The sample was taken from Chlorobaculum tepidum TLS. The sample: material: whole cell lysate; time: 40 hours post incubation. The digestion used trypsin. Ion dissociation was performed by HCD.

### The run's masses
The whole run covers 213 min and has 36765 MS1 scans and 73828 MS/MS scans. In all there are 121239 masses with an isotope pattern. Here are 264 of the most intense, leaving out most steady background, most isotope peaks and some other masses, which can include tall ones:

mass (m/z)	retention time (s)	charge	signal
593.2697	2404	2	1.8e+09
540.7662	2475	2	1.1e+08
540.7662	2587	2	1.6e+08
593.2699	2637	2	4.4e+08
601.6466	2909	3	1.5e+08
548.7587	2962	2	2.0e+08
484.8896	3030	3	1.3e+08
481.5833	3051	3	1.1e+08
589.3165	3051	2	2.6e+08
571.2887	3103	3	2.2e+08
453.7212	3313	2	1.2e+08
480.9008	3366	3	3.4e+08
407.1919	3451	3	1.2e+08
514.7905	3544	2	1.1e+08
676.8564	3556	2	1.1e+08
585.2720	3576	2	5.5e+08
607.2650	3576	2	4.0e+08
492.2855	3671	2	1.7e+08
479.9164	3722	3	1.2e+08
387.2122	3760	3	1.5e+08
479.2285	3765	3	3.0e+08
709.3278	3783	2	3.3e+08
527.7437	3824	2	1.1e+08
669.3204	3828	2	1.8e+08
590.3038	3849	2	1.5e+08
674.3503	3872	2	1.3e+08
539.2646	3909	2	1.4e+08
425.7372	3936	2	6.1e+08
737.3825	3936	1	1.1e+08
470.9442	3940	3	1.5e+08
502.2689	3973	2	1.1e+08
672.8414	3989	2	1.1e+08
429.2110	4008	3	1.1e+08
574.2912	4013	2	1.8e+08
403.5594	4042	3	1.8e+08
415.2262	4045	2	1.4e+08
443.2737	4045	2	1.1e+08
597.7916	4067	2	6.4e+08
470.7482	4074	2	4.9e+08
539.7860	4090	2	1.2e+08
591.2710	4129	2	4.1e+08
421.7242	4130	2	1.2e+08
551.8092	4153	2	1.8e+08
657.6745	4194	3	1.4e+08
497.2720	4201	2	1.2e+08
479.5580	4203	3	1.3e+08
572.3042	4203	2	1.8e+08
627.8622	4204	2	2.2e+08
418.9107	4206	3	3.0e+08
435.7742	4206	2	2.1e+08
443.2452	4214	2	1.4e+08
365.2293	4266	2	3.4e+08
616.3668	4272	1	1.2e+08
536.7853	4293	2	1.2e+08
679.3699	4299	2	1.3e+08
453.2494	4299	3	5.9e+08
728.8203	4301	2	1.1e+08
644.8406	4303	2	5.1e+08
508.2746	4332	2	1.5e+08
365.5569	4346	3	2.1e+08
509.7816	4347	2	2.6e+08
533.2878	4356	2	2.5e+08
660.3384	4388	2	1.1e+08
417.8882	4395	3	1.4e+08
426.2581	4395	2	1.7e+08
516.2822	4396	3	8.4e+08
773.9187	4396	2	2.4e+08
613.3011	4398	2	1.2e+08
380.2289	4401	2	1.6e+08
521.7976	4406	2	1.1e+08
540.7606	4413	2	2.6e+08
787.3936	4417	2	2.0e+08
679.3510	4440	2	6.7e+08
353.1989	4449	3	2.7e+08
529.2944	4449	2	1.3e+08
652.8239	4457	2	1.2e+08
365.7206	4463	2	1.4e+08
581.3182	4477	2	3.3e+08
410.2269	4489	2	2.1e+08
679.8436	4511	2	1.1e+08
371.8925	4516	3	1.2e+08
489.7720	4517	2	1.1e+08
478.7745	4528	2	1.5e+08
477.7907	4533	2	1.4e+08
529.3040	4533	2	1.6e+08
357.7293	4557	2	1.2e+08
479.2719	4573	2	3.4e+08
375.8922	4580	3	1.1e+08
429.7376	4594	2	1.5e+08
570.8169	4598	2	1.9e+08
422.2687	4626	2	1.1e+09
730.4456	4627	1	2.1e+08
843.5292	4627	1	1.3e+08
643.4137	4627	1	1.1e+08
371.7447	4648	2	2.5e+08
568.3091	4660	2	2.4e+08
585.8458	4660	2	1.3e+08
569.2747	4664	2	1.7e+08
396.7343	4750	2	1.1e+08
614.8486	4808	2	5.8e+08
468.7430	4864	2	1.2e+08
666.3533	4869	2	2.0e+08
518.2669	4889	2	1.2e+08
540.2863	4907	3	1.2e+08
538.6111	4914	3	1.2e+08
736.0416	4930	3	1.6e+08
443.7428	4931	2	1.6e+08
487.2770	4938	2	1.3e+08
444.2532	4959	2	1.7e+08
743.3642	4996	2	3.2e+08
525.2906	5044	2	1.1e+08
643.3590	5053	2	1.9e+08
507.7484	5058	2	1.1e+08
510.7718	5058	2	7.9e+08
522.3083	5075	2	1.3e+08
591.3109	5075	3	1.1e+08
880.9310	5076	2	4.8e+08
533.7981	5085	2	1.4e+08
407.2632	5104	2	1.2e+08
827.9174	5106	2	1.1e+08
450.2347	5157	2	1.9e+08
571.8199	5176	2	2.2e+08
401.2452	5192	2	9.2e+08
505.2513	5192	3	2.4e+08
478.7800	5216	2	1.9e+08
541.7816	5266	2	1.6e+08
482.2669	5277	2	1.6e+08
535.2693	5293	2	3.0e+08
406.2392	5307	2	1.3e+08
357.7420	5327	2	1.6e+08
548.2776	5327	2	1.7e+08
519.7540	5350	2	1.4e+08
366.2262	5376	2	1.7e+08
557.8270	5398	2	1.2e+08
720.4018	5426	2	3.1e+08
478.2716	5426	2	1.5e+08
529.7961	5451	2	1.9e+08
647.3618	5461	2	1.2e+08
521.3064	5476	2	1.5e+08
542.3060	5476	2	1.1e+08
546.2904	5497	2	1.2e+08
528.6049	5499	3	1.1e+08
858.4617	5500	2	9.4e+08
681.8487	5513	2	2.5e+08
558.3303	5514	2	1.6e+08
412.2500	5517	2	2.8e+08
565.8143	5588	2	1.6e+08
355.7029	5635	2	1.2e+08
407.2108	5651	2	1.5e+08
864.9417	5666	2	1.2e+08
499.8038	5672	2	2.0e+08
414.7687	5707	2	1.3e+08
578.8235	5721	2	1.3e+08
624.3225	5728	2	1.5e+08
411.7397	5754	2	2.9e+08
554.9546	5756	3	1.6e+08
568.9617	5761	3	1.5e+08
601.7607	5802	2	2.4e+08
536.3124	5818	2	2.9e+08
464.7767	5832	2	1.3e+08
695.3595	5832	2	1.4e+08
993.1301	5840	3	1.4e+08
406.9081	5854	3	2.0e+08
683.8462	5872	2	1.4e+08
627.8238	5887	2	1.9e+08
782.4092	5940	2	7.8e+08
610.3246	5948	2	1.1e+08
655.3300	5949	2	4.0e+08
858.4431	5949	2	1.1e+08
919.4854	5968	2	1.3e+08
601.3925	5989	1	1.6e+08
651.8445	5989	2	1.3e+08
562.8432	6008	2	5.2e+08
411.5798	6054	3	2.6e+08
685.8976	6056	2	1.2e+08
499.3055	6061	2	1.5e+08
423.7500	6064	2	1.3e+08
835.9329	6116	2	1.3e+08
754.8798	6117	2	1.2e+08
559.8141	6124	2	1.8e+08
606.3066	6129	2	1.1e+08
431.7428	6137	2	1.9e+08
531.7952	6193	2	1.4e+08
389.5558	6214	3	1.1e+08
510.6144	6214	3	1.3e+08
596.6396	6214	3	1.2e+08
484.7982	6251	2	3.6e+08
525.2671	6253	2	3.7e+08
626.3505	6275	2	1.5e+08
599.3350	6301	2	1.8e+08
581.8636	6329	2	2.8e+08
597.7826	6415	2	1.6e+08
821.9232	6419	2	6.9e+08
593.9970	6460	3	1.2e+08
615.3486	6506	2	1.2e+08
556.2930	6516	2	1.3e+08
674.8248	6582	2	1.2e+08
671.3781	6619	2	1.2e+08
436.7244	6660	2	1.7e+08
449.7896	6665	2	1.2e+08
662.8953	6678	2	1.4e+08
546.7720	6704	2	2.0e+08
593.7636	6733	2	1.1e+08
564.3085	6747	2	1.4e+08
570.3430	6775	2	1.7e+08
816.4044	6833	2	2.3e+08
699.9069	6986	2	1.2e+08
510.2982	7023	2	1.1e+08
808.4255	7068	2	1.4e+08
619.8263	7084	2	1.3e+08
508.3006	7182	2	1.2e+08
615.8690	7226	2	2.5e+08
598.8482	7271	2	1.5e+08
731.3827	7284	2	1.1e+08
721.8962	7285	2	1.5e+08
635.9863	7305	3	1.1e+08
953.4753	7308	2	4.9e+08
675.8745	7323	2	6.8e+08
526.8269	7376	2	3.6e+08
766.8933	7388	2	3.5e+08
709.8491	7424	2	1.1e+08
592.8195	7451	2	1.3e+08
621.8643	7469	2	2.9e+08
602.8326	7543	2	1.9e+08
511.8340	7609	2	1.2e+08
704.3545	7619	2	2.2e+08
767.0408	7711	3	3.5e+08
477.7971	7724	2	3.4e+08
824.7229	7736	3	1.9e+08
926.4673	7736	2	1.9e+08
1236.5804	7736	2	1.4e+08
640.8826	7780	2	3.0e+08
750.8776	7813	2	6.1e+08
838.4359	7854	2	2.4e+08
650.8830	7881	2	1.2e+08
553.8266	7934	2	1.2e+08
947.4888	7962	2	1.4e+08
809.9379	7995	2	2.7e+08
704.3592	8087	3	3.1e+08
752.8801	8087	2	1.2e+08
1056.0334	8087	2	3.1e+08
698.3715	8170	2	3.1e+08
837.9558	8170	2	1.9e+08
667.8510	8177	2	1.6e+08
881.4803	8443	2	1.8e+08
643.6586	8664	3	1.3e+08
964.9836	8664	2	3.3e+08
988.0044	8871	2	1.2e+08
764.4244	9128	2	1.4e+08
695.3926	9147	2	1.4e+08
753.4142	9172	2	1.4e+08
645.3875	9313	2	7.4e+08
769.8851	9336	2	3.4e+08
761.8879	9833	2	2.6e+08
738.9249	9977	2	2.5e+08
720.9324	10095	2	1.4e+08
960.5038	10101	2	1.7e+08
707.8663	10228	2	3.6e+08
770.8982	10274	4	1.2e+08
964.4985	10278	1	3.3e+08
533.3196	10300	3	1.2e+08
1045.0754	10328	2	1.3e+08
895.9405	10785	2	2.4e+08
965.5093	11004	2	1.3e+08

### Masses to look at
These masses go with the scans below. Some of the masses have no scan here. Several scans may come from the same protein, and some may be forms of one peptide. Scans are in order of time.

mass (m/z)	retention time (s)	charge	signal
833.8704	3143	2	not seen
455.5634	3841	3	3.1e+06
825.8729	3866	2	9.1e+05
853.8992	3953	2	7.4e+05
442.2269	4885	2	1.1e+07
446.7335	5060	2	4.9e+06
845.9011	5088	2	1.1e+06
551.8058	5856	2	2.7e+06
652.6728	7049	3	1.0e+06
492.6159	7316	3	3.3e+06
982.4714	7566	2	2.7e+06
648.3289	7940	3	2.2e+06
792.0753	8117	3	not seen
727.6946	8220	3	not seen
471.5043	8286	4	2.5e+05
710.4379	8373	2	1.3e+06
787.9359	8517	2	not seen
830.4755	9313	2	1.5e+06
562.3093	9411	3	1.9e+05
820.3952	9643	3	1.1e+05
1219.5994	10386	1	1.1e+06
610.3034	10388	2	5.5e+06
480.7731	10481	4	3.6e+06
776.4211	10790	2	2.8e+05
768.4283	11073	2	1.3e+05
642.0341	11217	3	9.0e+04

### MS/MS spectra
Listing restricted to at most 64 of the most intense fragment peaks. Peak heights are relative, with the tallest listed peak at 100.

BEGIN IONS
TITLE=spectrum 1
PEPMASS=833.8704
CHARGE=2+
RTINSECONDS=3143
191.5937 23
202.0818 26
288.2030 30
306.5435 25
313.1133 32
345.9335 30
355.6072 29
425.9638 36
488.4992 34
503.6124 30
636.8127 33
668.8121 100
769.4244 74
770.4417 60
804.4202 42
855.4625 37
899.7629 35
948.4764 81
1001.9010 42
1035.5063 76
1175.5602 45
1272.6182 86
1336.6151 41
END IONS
Interpreted peaks: 202.0818 b(2), 288.2030 y(2), 313.1133 b(3)-H2O, 636.8127 y(13)-CH4SO++, 668.8121 y(13)++, 804.4202 y(7), 948.4764 y(9), 1035.5063 y(10), 1175.5602 y(12)-CH4SO, 1272.6182 y(13)-CH4SO, 1336.6151 y(13)
Likeliest peptide: NSEPGM[+15.9949]SGSSSNEVLR
How sure: probable

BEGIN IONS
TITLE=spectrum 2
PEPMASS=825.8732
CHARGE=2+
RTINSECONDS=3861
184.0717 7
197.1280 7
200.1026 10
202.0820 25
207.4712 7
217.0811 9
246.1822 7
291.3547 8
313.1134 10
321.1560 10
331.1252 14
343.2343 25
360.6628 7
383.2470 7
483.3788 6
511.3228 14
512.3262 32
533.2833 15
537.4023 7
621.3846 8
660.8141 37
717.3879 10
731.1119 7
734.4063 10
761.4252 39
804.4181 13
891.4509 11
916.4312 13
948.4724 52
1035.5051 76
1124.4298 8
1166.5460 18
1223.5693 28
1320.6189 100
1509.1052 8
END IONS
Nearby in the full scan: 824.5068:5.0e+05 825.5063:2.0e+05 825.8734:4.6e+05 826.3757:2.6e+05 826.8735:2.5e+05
Against scan 1, this peptide measures about 15.99 Da lighter. The peaks in common include that scan's b(2), y(7), y(9) and y(10). Shifted by that mass, divided by the ion's charge: scan 1's y(13) to 1320.6189, y(13)++ to 660.8141.
Interpreted peaks: 184.0717 b(2)-H2O, 202.0820 b(2), 217.0811 internal SE, 313.1134 b(3)-H2O, 331.1252 b(3), 660.8141 y(13)++, 717.3879 y(6), 804.4181 y(7), 891.4509 y(8), 948.4724 y(9), 1035.5051 y(10), 1166.5460 y(11), 1223.5693 y(12), 1320.6189 y(13)
Likeliest peptide: NSEPGMSGSSSNEVLR
How sure: confident

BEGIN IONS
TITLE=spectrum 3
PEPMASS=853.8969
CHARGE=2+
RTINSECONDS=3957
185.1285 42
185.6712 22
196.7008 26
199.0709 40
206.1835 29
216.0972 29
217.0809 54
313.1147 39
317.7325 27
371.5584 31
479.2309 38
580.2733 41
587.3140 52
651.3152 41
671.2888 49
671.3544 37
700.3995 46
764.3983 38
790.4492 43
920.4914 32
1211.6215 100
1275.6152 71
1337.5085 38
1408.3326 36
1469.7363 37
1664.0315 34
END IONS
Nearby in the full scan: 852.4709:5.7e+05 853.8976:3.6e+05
Interpreted peaks: 199.0709 b(2)-H2O, 217.0809 b(2), 313.1147 b(3)-H2O, 479.2309 y(5), 580.2733 y(6), 587.3140 y(7)-CH4SO, 651.3152 y(7), 700.3995 y(8)-CH4SO, 764.3983 y(8), 920.4914 y(10), 1211.6215 y(13)-CH4SO, 1275.6152 y(13)
Likeliest peptide: ESNTPEEGVIATGM[+15.9949]GAK
How sure: probable

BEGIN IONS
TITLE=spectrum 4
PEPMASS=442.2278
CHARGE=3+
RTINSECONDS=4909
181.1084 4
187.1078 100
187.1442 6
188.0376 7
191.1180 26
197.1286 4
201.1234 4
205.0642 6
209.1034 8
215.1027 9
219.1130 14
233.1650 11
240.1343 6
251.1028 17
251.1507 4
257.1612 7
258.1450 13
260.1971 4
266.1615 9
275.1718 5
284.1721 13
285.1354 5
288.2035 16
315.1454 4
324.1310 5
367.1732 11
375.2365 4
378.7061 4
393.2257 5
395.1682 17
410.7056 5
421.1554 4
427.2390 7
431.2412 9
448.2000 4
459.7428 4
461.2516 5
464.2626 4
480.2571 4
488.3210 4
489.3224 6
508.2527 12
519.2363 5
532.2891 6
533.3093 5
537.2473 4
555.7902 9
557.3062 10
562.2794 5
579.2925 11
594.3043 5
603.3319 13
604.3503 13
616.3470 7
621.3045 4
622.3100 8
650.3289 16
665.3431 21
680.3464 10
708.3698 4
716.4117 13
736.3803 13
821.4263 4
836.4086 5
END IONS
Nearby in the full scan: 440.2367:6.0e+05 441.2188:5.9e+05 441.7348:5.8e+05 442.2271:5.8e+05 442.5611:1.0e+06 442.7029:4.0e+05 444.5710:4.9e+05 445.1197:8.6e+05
Interpreted peaks: 187.1078 a(2), 215.1027 b(2), 257.1612 y(2)-H2O, 258.1450 a(3), 275.1718 y(2), 324.1310 internal DAH, 393.2257 internal AHIA, 395.1682 internal ADAH, 427.2390 y(7)++, 461.2516 y(3), 532.2891 y(4), 555.7902 y(10)++, 603.3319 y(5), 716.4117 y(6)
Likeliest peptide: DVADAHIAAWQK
How sure: confident

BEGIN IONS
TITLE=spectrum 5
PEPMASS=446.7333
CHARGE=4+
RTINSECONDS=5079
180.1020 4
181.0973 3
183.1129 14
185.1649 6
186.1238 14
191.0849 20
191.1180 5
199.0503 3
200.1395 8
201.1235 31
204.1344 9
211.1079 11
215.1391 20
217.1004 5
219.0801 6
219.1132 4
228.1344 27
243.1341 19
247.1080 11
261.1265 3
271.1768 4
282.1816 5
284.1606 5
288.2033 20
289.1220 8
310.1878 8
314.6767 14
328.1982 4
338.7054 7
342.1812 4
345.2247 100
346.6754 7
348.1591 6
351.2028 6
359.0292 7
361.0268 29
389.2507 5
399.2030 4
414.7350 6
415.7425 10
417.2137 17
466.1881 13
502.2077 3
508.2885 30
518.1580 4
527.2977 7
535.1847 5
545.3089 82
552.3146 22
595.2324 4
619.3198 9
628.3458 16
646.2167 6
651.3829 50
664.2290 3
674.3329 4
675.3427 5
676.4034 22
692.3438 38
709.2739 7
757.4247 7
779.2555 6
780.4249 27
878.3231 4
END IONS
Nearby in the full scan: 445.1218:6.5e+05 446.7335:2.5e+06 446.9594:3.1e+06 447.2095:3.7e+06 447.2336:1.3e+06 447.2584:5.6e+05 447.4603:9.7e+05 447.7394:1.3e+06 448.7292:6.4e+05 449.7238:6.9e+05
Interpreted peaks: no assignments
Likeliest peptide: unknown

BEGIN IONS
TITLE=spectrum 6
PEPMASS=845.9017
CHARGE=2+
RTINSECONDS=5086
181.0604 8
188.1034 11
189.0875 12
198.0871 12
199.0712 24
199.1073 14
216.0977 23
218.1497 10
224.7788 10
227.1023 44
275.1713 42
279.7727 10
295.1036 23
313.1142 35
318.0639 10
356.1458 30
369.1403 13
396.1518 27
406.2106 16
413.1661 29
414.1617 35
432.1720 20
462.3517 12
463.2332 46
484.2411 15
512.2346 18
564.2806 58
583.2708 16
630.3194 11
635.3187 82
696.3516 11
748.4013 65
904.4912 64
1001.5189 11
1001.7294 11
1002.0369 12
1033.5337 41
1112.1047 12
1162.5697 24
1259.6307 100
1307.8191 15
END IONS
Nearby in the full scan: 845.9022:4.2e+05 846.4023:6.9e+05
Relative to scan 3, the neutral mass is about 15.99 Da lighter. Shifted by that mass: that scan's y(5) to 463.2332, y(6) to 564.2806, y(7) to 635.3187, y(8) to 748.4013, y(10) to 904.4912.
Interpreted peaks: 188.1034 internal NT-CO, 189.0875 a(2), 198.0871 internal NT-H2O, 199.0712 b(2)-H2O, 199.1073 internal TP, 216.0977 internal NT, 218.1497 y(2), 227.1023 internal PE, 275.1713 y(3), 313.1142 b(3)-H2O, 356.1458 internal PEE, 406.2106 y(4), 413.1661 internal PEEG, 414.1617 b(4)-H2O, 432.1720 b(4), 463.2332 y(5), 512.2346 internal PEEGV, 564.2806 y(6), 630.3194 y(13)++, 635.3187 y(7), 748.4013 y(8), 904.4912 y(10), 1033.5337 y(11), 1162.5697 y(12), 1259.6307 y(13)
Likeliest peptide: ESNTPEEGVIATGMGAK
How sure: confident

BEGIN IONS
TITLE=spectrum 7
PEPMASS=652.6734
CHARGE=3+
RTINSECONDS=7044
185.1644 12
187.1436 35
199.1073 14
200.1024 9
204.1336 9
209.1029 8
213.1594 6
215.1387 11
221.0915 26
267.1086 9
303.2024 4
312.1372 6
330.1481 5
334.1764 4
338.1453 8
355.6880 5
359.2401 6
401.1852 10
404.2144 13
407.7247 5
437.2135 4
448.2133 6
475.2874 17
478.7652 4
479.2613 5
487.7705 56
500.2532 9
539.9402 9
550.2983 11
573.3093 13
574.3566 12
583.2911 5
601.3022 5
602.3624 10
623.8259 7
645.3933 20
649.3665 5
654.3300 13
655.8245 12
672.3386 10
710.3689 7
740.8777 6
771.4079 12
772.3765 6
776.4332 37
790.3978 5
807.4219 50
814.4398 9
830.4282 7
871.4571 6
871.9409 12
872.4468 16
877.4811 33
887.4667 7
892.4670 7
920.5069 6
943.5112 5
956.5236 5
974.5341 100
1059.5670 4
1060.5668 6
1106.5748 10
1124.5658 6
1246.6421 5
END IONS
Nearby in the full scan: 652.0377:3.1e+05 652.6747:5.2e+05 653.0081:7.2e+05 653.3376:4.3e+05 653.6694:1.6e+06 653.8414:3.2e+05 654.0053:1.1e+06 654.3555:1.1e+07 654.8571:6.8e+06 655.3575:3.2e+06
Interpreted peaks: 407.7247 y(7)++, 550.2983 y(10)++, 814.4398 y(7), 871.4571 y(8), 956.5236 b(10), 1124.5658 b(12)-H2O
Likeliest peptide: NASSGVVIEVEGKPDALDR
How sure: possible

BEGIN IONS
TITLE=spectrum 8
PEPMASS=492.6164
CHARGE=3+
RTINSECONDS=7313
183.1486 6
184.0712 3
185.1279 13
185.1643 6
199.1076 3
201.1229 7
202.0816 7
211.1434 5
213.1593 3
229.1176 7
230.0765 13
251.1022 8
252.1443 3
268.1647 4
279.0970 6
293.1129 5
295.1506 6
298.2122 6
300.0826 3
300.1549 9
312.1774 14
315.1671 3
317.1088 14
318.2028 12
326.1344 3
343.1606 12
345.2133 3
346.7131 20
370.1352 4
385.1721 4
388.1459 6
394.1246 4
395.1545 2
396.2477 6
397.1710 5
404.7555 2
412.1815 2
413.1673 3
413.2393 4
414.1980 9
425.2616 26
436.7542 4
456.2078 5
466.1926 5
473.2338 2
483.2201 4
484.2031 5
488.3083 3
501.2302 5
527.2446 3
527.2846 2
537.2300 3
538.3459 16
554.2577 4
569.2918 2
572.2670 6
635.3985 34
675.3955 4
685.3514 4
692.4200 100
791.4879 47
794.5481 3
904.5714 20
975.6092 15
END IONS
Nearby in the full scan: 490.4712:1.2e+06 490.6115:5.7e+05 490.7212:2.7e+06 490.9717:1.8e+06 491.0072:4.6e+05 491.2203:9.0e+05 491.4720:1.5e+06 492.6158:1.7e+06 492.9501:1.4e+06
Interpreted peaks: 183.1486 internal PI-CO, 184.0712 internal SN-H2O, 185.1279 internal LA, 185.1643 internal LV-CO, 201.1229 internal DL-CO, 202.0816 internal SN, 211.1434 internal PI, 213.1593 internal LV, 229.1176 internal DL, 230.0765 internal ND, 268.1647 internal GPI, 295.1506 y(2)-NH3, 298.2122 internal LAL, 300.1549 internal DLA, 312.1774 y(2), 317.1088 internal SND, 318.2028 y(5)++, 343.1606 internal NDL, 346.7131 y(6)++, 370.1352 b(4)-H2O, 388.1459 b(4), 396.2477 y(7)++, 413.2393 internal DLAL, 414.1980 internal NDLA, 425.2616 y(3), 473.2338 a(5), 483.2201 b(5)-H2O, 484.2031 b(5)-NH3, 488.3083 y(9)++, 501.2302 b(5), 538.3459 y(4), 554.2577 b(6)-H2O, 572.2670 b(6), 635.3985 y(5), 675.3955 y(6)-NH3, 685.3514 b(7), 692.4200 y(6), 791.4879 y(7), 904.5714 y(8), 975.6092 y(9)
Likeliest peptide: ASNDLALVGPIIHR
How sure: confident

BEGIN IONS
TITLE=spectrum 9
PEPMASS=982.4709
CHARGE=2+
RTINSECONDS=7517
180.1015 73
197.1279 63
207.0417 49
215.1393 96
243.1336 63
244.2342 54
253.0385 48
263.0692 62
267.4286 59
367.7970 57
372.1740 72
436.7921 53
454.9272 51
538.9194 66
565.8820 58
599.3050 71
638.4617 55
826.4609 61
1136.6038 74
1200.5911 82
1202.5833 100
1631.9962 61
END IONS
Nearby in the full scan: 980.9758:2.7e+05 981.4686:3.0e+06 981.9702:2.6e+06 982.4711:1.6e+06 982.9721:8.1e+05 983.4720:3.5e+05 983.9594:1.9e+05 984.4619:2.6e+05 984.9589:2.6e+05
Interpreted peaks: no assignments
Likeliest peptide: no confident match

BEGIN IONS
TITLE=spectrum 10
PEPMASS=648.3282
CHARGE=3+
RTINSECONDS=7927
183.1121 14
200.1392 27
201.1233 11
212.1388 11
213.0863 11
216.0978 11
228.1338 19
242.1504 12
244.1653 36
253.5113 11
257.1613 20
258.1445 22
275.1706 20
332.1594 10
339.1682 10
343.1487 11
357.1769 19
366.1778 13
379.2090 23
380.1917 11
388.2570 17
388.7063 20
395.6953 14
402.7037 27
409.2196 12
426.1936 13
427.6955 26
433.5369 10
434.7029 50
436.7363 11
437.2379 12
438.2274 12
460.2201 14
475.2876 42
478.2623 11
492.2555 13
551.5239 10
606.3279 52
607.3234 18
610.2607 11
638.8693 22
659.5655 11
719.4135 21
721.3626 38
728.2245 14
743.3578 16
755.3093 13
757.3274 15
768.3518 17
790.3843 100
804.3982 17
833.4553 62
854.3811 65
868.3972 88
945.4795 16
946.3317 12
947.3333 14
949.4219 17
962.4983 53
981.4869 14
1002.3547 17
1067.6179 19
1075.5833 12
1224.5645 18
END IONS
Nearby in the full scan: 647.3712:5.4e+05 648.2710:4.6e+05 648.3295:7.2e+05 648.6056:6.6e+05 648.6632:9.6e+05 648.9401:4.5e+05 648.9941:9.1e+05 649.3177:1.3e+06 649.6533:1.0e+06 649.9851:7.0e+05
Interpreted peaks: no assignments
Likeliest peptide: none found

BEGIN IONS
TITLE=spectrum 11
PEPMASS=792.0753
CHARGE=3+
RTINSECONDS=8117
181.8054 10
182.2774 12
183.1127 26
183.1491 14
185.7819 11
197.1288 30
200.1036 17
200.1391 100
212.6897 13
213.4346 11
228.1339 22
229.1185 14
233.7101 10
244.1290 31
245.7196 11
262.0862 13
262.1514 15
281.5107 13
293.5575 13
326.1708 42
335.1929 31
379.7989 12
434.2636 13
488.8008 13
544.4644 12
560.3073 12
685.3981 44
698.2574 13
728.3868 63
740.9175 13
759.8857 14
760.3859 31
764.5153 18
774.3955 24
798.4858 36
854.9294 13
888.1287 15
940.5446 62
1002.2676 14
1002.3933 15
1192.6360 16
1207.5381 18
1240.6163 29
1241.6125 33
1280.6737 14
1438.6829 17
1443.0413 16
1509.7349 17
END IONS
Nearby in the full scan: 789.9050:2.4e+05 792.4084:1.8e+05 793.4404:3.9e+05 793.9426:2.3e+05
Interpreted peaks: 200.1391 a(2), 228.1339 b(2), 326.1708 internal PVE, 560.3073 y(5), 854.9294 y(16)++, 940.5446 y(9), 1192.6360 y(11), 1438.6829 y(13), 1509.7349 y(14)
Likeliest peptide: NLPVEIAQADMHDPIAVNEAVK
How sure: probable

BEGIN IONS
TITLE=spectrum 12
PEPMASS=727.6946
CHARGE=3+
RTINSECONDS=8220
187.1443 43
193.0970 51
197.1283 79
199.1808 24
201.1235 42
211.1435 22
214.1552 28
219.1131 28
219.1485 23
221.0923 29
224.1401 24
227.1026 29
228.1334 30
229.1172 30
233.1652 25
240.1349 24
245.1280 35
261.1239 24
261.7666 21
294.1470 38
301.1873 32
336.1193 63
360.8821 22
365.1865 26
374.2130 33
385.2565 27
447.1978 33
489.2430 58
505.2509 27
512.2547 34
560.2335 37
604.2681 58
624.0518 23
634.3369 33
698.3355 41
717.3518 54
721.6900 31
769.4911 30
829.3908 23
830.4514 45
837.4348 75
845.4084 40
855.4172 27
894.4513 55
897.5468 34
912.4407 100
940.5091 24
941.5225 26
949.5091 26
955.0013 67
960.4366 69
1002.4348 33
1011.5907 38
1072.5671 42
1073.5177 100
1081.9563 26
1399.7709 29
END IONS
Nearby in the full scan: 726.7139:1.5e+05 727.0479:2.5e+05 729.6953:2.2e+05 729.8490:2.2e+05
Interpreted peaks: 219.1485 a(2), 245.1280 y(4)++, 374.2130 y(3), 489.2430 y(4), 505.2509 b(9)++, 604.2681 y(5), 717.3518 y(6), 721.6900 precursor-H2O+++, 845.4084 y(7), 894.4513 y(16)++, 912.4407 b(8), 960.4366 y(8), 1073.5177 y(9)
Likeliest peptide: VFM[+15.9949]PHLGNPVLDQLDDQAR
How sure: confident

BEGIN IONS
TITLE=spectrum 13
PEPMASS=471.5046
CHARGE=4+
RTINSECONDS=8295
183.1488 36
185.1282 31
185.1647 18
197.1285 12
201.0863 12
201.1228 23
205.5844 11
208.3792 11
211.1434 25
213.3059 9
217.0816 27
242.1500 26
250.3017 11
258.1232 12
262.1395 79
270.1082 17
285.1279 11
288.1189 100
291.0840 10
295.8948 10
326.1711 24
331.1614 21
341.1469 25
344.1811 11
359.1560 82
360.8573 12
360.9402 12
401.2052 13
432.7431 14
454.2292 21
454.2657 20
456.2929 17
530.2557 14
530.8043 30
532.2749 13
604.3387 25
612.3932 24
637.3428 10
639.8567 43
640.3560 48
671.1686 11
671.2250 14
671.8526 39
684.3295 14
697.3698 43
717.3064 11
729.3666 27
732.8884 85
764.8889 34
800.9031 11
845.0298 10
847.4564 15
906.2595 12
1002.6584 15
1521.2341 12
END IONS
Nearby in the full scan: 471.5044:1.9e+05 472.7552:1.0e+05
Interpreted peaks: 185.1282 b(2), 242.1500 b(3), 432.7431 y(7)++, 456.2929 y(4), 612.3932 y(5), 639.8567 y(11)-CH4SO++, 640.3560 y(11)-CH4SO++ isotope, 671.8526 y(11)++, 697.3698 y(12)-CH4SO++, 729.3666 y(12)++, 732.8884 y(13)-CH4SO++, 764.8889 y(13)++, 847.4564 y(7)-NH3
Likeliest peptide: LAGIADAFLM[+15.9949]HDRPIAR
How sure: confident

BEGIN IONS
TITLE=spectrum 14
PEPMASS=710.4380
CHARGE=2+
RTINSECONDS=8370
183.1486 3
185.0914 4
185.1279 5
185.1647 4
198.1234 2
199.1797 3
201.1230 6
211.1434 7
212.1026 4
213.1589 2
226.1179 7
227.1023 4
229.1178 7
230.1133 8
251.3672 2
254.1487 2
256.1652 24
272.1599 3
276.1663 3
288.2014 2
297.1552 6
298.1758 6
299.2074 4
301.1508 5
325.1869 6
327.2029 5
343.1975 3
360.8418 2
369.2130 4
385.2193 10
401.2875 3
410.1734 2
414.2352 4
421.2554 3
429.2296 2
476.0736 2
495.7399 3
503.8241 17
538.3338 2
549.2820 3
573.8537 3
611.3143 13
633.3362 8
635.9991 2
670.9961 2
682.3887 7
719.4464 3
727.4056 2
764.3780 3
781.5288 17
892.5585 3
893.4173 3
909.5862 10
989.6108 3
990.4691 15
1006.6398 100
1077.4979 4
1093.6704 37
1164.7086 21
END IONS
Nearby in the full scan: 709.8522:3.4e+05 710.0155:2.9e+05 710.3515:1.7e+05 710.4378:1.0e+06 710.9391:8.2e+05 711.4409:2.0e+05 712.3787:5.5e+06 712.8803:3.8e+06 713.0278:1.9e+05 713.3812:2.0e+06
Interpreted peaks: 183.1486 internal PI-CO, 185.0914 internal SP, 185.1279 internal AL, 185.1647 internal IV-CO, 198.1234 internal PQ-CO, 211.1434 internal PI, 213.1589 internal IV, 226.1179 internal PQ, 254.1487 internal LAS-H2O, 256.1652 b(3), 272.1599 internal LAS, 288.2014 y(2), 297.1552 internal PQA, 299.2074 a(4), 327.2029 b(4), 343.1975 internal ALAS, 369.2130 internal LASP, 401.2875 y(3), 414.2352 b(5), 503.8241 y(9)++, 538.3338 y(10)-H2O++, 573.8537 y(11)-H2O++, 781.5288 y(7), 892.5585 y(8)-NH3, 909.5862 y(8), 989.6108 y(9)-NH3, 1006.6398 y(9), 1093.6704 y(10), 1164.7086 y(11)
Likeliest peptide: AALASPQAPIVLLR
How sure: confident

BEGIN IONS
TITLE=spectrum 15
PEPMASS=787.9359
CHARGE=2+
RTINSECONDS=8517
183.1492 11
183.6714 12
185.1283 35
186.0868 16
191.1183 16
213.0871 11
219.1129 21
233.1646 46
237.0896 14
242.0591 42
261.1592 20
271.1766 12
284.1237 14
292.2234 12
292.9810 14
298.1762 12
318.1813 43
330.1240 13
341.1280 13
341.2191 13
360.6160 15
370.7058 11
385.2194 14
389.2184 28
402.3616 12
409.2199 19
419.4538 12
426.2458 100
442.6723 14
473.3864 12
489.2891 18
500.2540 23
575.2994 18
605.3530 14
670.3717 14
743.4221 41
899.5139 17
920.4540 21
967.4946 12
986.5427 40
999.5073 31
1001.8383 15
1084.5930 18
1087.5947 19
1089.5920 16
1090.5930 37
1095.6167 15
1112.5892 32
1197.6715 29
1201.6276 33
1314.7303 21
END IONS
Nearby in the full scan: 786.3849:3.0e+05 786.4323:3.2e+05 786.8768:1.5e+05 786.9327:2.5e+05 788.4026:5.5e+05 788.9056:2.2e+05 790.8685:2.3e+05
Interpreted peaks: 233.1646 a(2), 261.1592 b(2), 318.1813 internal GFI, 409.2199 y(4)-NH3, 426.2458 y(4), 743.4221 y(7), 899.5139 y(9), 986.5427 y(10), 1087.5947 y(11), 1201.6276 y(12), 1314.7303 y(13)
Likeliest peptide: IFINTSGVGFIPPGR
How sure: confident

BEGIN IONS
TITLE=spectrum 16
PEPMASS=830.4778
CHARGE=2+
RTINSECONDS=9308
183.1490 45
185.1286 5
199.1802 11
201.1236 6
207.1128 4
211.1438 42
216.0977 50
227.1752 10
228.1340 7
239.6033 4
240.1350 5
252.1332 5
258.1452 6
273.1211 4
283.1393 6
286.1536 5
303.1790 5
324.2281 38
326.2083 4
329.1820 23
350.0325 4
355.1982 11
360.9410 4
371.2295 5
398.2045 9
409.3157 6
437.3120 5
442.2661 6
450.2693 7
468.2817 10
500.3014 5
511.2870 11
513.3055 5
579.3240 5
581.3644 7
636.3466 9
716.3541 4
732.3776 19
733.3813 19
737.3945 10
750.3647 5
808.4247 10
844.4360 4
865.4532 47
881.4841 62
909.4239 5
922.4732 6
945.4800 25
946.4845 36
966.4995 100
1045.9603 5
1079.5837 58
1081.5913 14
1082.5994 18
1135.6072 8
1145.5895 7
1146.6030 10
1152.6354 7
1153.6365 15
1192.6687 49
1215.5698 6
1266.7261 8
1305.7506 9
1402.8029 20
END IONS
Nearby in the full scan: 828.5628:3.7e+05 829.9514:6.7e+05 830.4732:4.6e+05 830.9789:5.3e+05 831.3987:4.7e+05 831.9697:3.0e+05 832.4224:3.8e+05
Interpreted peaks: 240.1350 b(3)-H2O, 258.1452 b(3), 286.1536 y(3)-NH3, 303.1790 y(3), 324.2281 internal IPI, 355.1982 b(4), 437.3120 internal IPIL, 450.2693 b(5)-H2O, 468.2817 b(5), 579.3240 y(5), 581.3644 b(6), 636.3466 y(6), 737.3945 y(7), 808.4247 y(8), 865.4532 y(9), 966.4995 y(10), 1079.5837 y(11), 1192.6687 y(12), 1305.7506 y(13), 1402.8029 y(14)
Likeliest peptide: SGIPILITGATGYIGAR
How sure: confident
Probable co-eluting peptide: TNILASIPVGEAM[+15.9949]LGR, 2+, precursor 829.45. Ions: 216.0977 b(2), 329.1820 b(3), 442.2661 b(4), 513.3055 b(5), 945.4800 y(9)

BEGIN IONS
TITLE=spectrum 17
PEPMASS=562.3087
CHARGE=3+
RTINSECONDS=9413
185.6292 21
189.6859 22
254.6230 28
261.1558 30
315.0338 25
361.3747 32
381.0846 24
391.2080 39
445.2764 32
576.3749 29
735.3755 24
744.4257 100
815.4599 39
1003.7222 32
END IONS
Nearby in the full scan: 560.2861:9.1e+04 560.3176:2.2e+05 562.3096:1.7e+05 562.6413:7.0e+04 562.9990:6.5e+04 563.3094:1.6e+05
Interpreted peaks: 261.1558 y(3), 445.2764 y(5), 744.4257 y(8), 815.4599 y(9)
Likeliest peptide: LAVGDEITAAGELLAGGK
How sure: possible

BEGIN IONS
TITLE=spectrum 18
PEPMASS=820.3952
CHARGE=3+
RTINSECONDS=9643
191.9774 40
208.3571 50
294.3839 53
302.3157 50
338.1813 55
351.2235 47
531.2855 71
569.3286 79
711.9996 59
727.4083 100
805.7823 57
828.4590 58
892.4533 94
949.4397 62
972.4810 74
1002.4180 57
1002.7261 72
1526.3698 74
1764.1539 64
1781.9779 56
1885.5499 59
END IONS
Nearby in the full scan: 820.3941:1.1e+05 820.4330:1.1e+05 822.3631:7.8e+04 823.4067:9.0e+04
Interpreted peaks: no assignments
Likeliest peptide: unknown

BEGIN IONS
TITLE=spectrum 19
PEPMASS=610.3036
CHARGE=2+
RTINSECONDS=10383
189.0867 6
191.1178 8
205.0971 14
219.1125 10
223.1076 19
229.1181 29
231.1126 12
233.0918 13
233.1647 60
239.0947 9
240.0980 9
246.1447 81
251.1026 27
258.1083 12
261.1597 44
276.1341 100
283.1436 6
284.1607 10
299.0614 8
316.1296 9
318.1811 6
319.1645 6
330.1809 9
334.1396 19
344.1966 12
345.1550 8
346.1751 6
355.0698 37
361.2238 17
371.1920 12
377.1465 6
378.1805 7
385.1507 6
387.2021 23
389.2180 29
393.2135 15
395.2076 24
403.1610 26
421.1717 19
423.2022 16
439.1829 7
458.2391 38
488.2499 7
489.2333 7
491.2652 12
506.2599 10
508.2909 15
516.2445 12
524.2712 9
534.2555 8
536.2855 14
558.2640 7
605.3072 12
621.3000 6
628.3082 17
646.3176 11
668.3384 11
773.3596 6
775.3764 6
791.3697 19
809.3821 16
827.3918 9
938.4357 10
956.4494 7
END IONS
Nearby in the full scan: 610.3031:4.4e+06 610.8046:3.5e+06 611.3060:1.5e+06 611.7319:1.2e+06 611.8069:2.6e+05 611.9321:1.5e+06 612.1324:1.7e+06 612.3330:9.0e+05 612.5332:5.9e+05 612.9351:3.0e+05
Interpreted peaks: 223.1076 a(2), 229.1181 y(2)-NH3, 233.0918 b(2)-H2O, 246.1447 y(2), 251.1026 b(2), 276.1341 internal FGA, 318.1811 internal IFG, 334.1396 b(3)-H2O, 389.2180 internal IFGA, 393.2135 y(3), 421.1717 b(4)-H2O, 423.2022 internal FGAF, 439.1829 b(4), 534.2555 b(5)-H2O, 668.3384 y(6), 809.3821 b(8)-H2O, 827.3918 b(8), 956.4494 b(9)-H2O
Likeliest peptide: YSTSIFGAFLN
How sure: confident

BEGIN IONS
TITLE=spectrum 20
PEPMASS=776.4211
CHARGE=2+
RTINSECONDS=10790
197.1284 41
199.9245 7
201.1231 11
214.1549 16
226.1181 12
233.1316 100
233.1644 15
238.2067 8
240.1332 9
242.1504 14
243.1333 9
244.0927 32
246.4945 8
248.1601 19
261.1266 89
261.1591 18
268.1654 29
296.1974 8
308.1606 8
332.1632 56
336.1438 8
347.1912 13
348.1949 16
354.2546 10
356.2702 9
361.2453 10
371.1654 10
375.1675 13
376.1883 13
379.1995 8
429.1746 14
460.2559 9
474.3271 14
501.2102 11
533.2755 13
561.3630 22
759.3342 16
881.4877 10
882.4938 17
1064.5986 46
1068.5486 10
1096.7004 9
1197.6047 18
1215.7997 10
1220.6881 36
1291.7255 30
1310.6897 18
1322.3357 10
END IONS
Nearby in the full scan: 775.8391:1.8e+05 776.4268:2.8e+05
Interpreted peaks: 197.1284 b(2)-CH4SO, 201.1231 internal SL, 233.1316 a(2), 233.1644 internal LF-CO, 242.1504 internal LAG, 243.1333 internal EL, 244.0927 internal GGE, 248.1601 y(2), 261.1266 b(2), 261.1591 internal LF, 268.1654 b(3)-CH4SO, 332.1632 b(3), 361.2453 y(3), 474.3271 y(4), 561.3630 y(5), 1064.5986 y(10), 1220.6881 y(12), 1291.7255 y(13)
Likeliest peptide: M[+15.9949]LAGVGGELFSLLTK
How sure: probable

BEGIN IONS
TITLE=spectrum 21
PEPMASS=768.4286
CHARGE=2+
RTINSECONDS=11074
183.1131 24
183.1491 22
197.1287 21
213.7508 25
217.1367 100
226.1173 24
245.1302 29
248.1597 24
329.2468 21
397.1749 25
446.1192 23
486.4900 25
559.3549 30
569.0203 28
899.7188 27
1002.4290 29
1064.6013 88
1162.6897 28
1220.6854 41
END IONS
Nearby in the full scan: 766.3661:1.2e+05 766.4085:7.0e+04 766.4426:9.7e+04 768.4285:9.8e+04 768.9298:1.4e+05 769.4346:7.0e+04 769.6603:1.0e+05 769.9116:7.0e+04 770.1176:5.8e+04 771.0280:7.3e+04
Compared with scan 20, this peptide measures about 15.99 Da lighter. Shared peaks include that scan's y(2), y(10) and y(12).
Interpreted peaks: 217.1367 a(2), 245.1302 b(2), 248.1597 y(2), 1064.6013 y(10), 1220.6854 y(12)
Likeliest peptide: MLAGVGGELFSLLTK
How sure: probable

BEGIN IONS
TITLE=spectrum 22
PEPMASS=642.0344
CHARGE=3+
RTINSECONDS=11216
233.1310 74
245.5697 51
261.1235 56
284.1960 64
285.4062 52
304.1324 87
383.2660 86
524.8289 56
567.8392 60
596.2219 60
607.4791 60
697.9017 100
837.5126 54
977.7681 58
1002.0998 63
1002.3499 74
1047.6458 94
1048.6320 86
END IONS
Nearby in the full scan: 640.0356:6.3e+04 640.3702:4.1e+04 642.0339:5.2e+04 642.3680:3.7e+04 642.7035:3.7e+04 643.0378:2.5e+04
Interpreted peaks: 304.1324 internal GVM[+15.9949], 567.8392 y(9)++, 697.9017 y(11)++, 837.5126 y(6), 1047.6458 y(8)
Likeliest peptide: LGVM[+15.9949]LPYSPLHWLLLR
How sure: probable

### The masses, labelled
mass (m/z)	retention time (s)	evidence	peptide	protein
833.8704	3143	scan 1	NSEPGM[+15.9949]SGSSSNEVLR	Dihydroflavonol 4-reductase family (Q8KB60)
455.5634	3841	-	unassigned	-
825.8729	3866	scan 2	NSEPGMSGSSSNEVLR	Dihydroflavonol 4-reductase family (Q8KB60)
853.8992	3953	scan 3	ESNTPEEGVIATGM[+15.9949]GAK	ndhB
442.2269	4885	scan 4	DVADAHIAAWQK	Dihydroflavonol 4-reductase family (Q8KB60)
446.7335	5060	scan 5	unassigned	-
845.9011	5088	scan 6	ESNTPEEGVIATGMGAK	ndhB
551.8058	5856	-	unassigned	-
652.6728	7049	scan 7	NASSGVVIEVEGKPDALDR (uncertain)	hypF, if the peptide is right
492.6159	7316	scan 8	ASNDLALVGPIIHR	NLP/P60 family protein (Q8KG71)
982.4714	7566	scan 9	unassigned	-
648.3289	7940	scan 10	unassigned	-
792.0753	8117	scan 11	NLPVEIAQADMHDPIAVNEAVK	Dihydroflavonol 4-reductase family (Q8KB60)
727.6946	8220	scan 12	VFM[+15.9949]PHLGNPVLDQLDDQAR	hypE
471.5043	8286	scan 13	LAGIADAFLM[+15.9949]HDRPIAR	hypF
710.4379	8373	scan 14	AALASPQAPIVLLR	hypF
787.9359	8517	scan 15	IFINTSGVGFIPPGR	hypE
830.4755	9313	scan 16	SGIPILITGATGYIGAR	Dihydroflavonol 4-reductase family (Q8KB60)
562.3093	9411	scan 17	LAVGDEITAAGELLAGGK (uncertain)	hypF, if the peptide is right
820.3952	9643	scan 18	unassigned	-
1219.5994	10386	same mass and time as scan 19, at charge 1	YSTSIFGAFLN	ndhB
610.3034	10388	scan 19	YSTSIFGAFLN	ndhB
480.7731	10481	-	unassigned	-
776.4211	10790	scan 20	M[+15.9949]LAGVGGELFSLLTK	Dihydroflavonol 4-reductase family (Q8KB60)
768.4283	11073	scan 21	MLAGVGGELFSLLTK	Dihydroflavonol 4-reductase family (Q8KB60)
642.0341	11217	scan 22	LGVM[+15.9949]LPYSPLHWLLLR	hypF

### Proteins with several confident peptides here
- Scans 1, 2, 4, 11, 16, 20 and 21: 5 peptides of Dihydroflavonol 4-reductase family (CT1931, Q8KB60). These scans cover residues 2-18, 48-69, 183-198, 220-231 and 274-288 of its 333 residues.
- Scans 3, 6 and 19: 2 peptides of NADH-quinone oxidoreductase subunit N (ndhB, Q8KEB3). These scans cover residues 459-475 and 501-511 of its 511 residues.
- Scans 12 and 15: 2 peptides of Hydrogenase expression/formation protein HypE (hypE, Q8KBJ5). These scans cover residues 35-53 and 151-165 of its 347 residues.
- Scans 13, 14 and 22: 3 peptides of Carbamoyltransferase (hypF, Q8KBJ0). These scans cover residues 288-301, 319-334 and 363-379 of its 774 residues. Scans 7 and 17 may belong here too.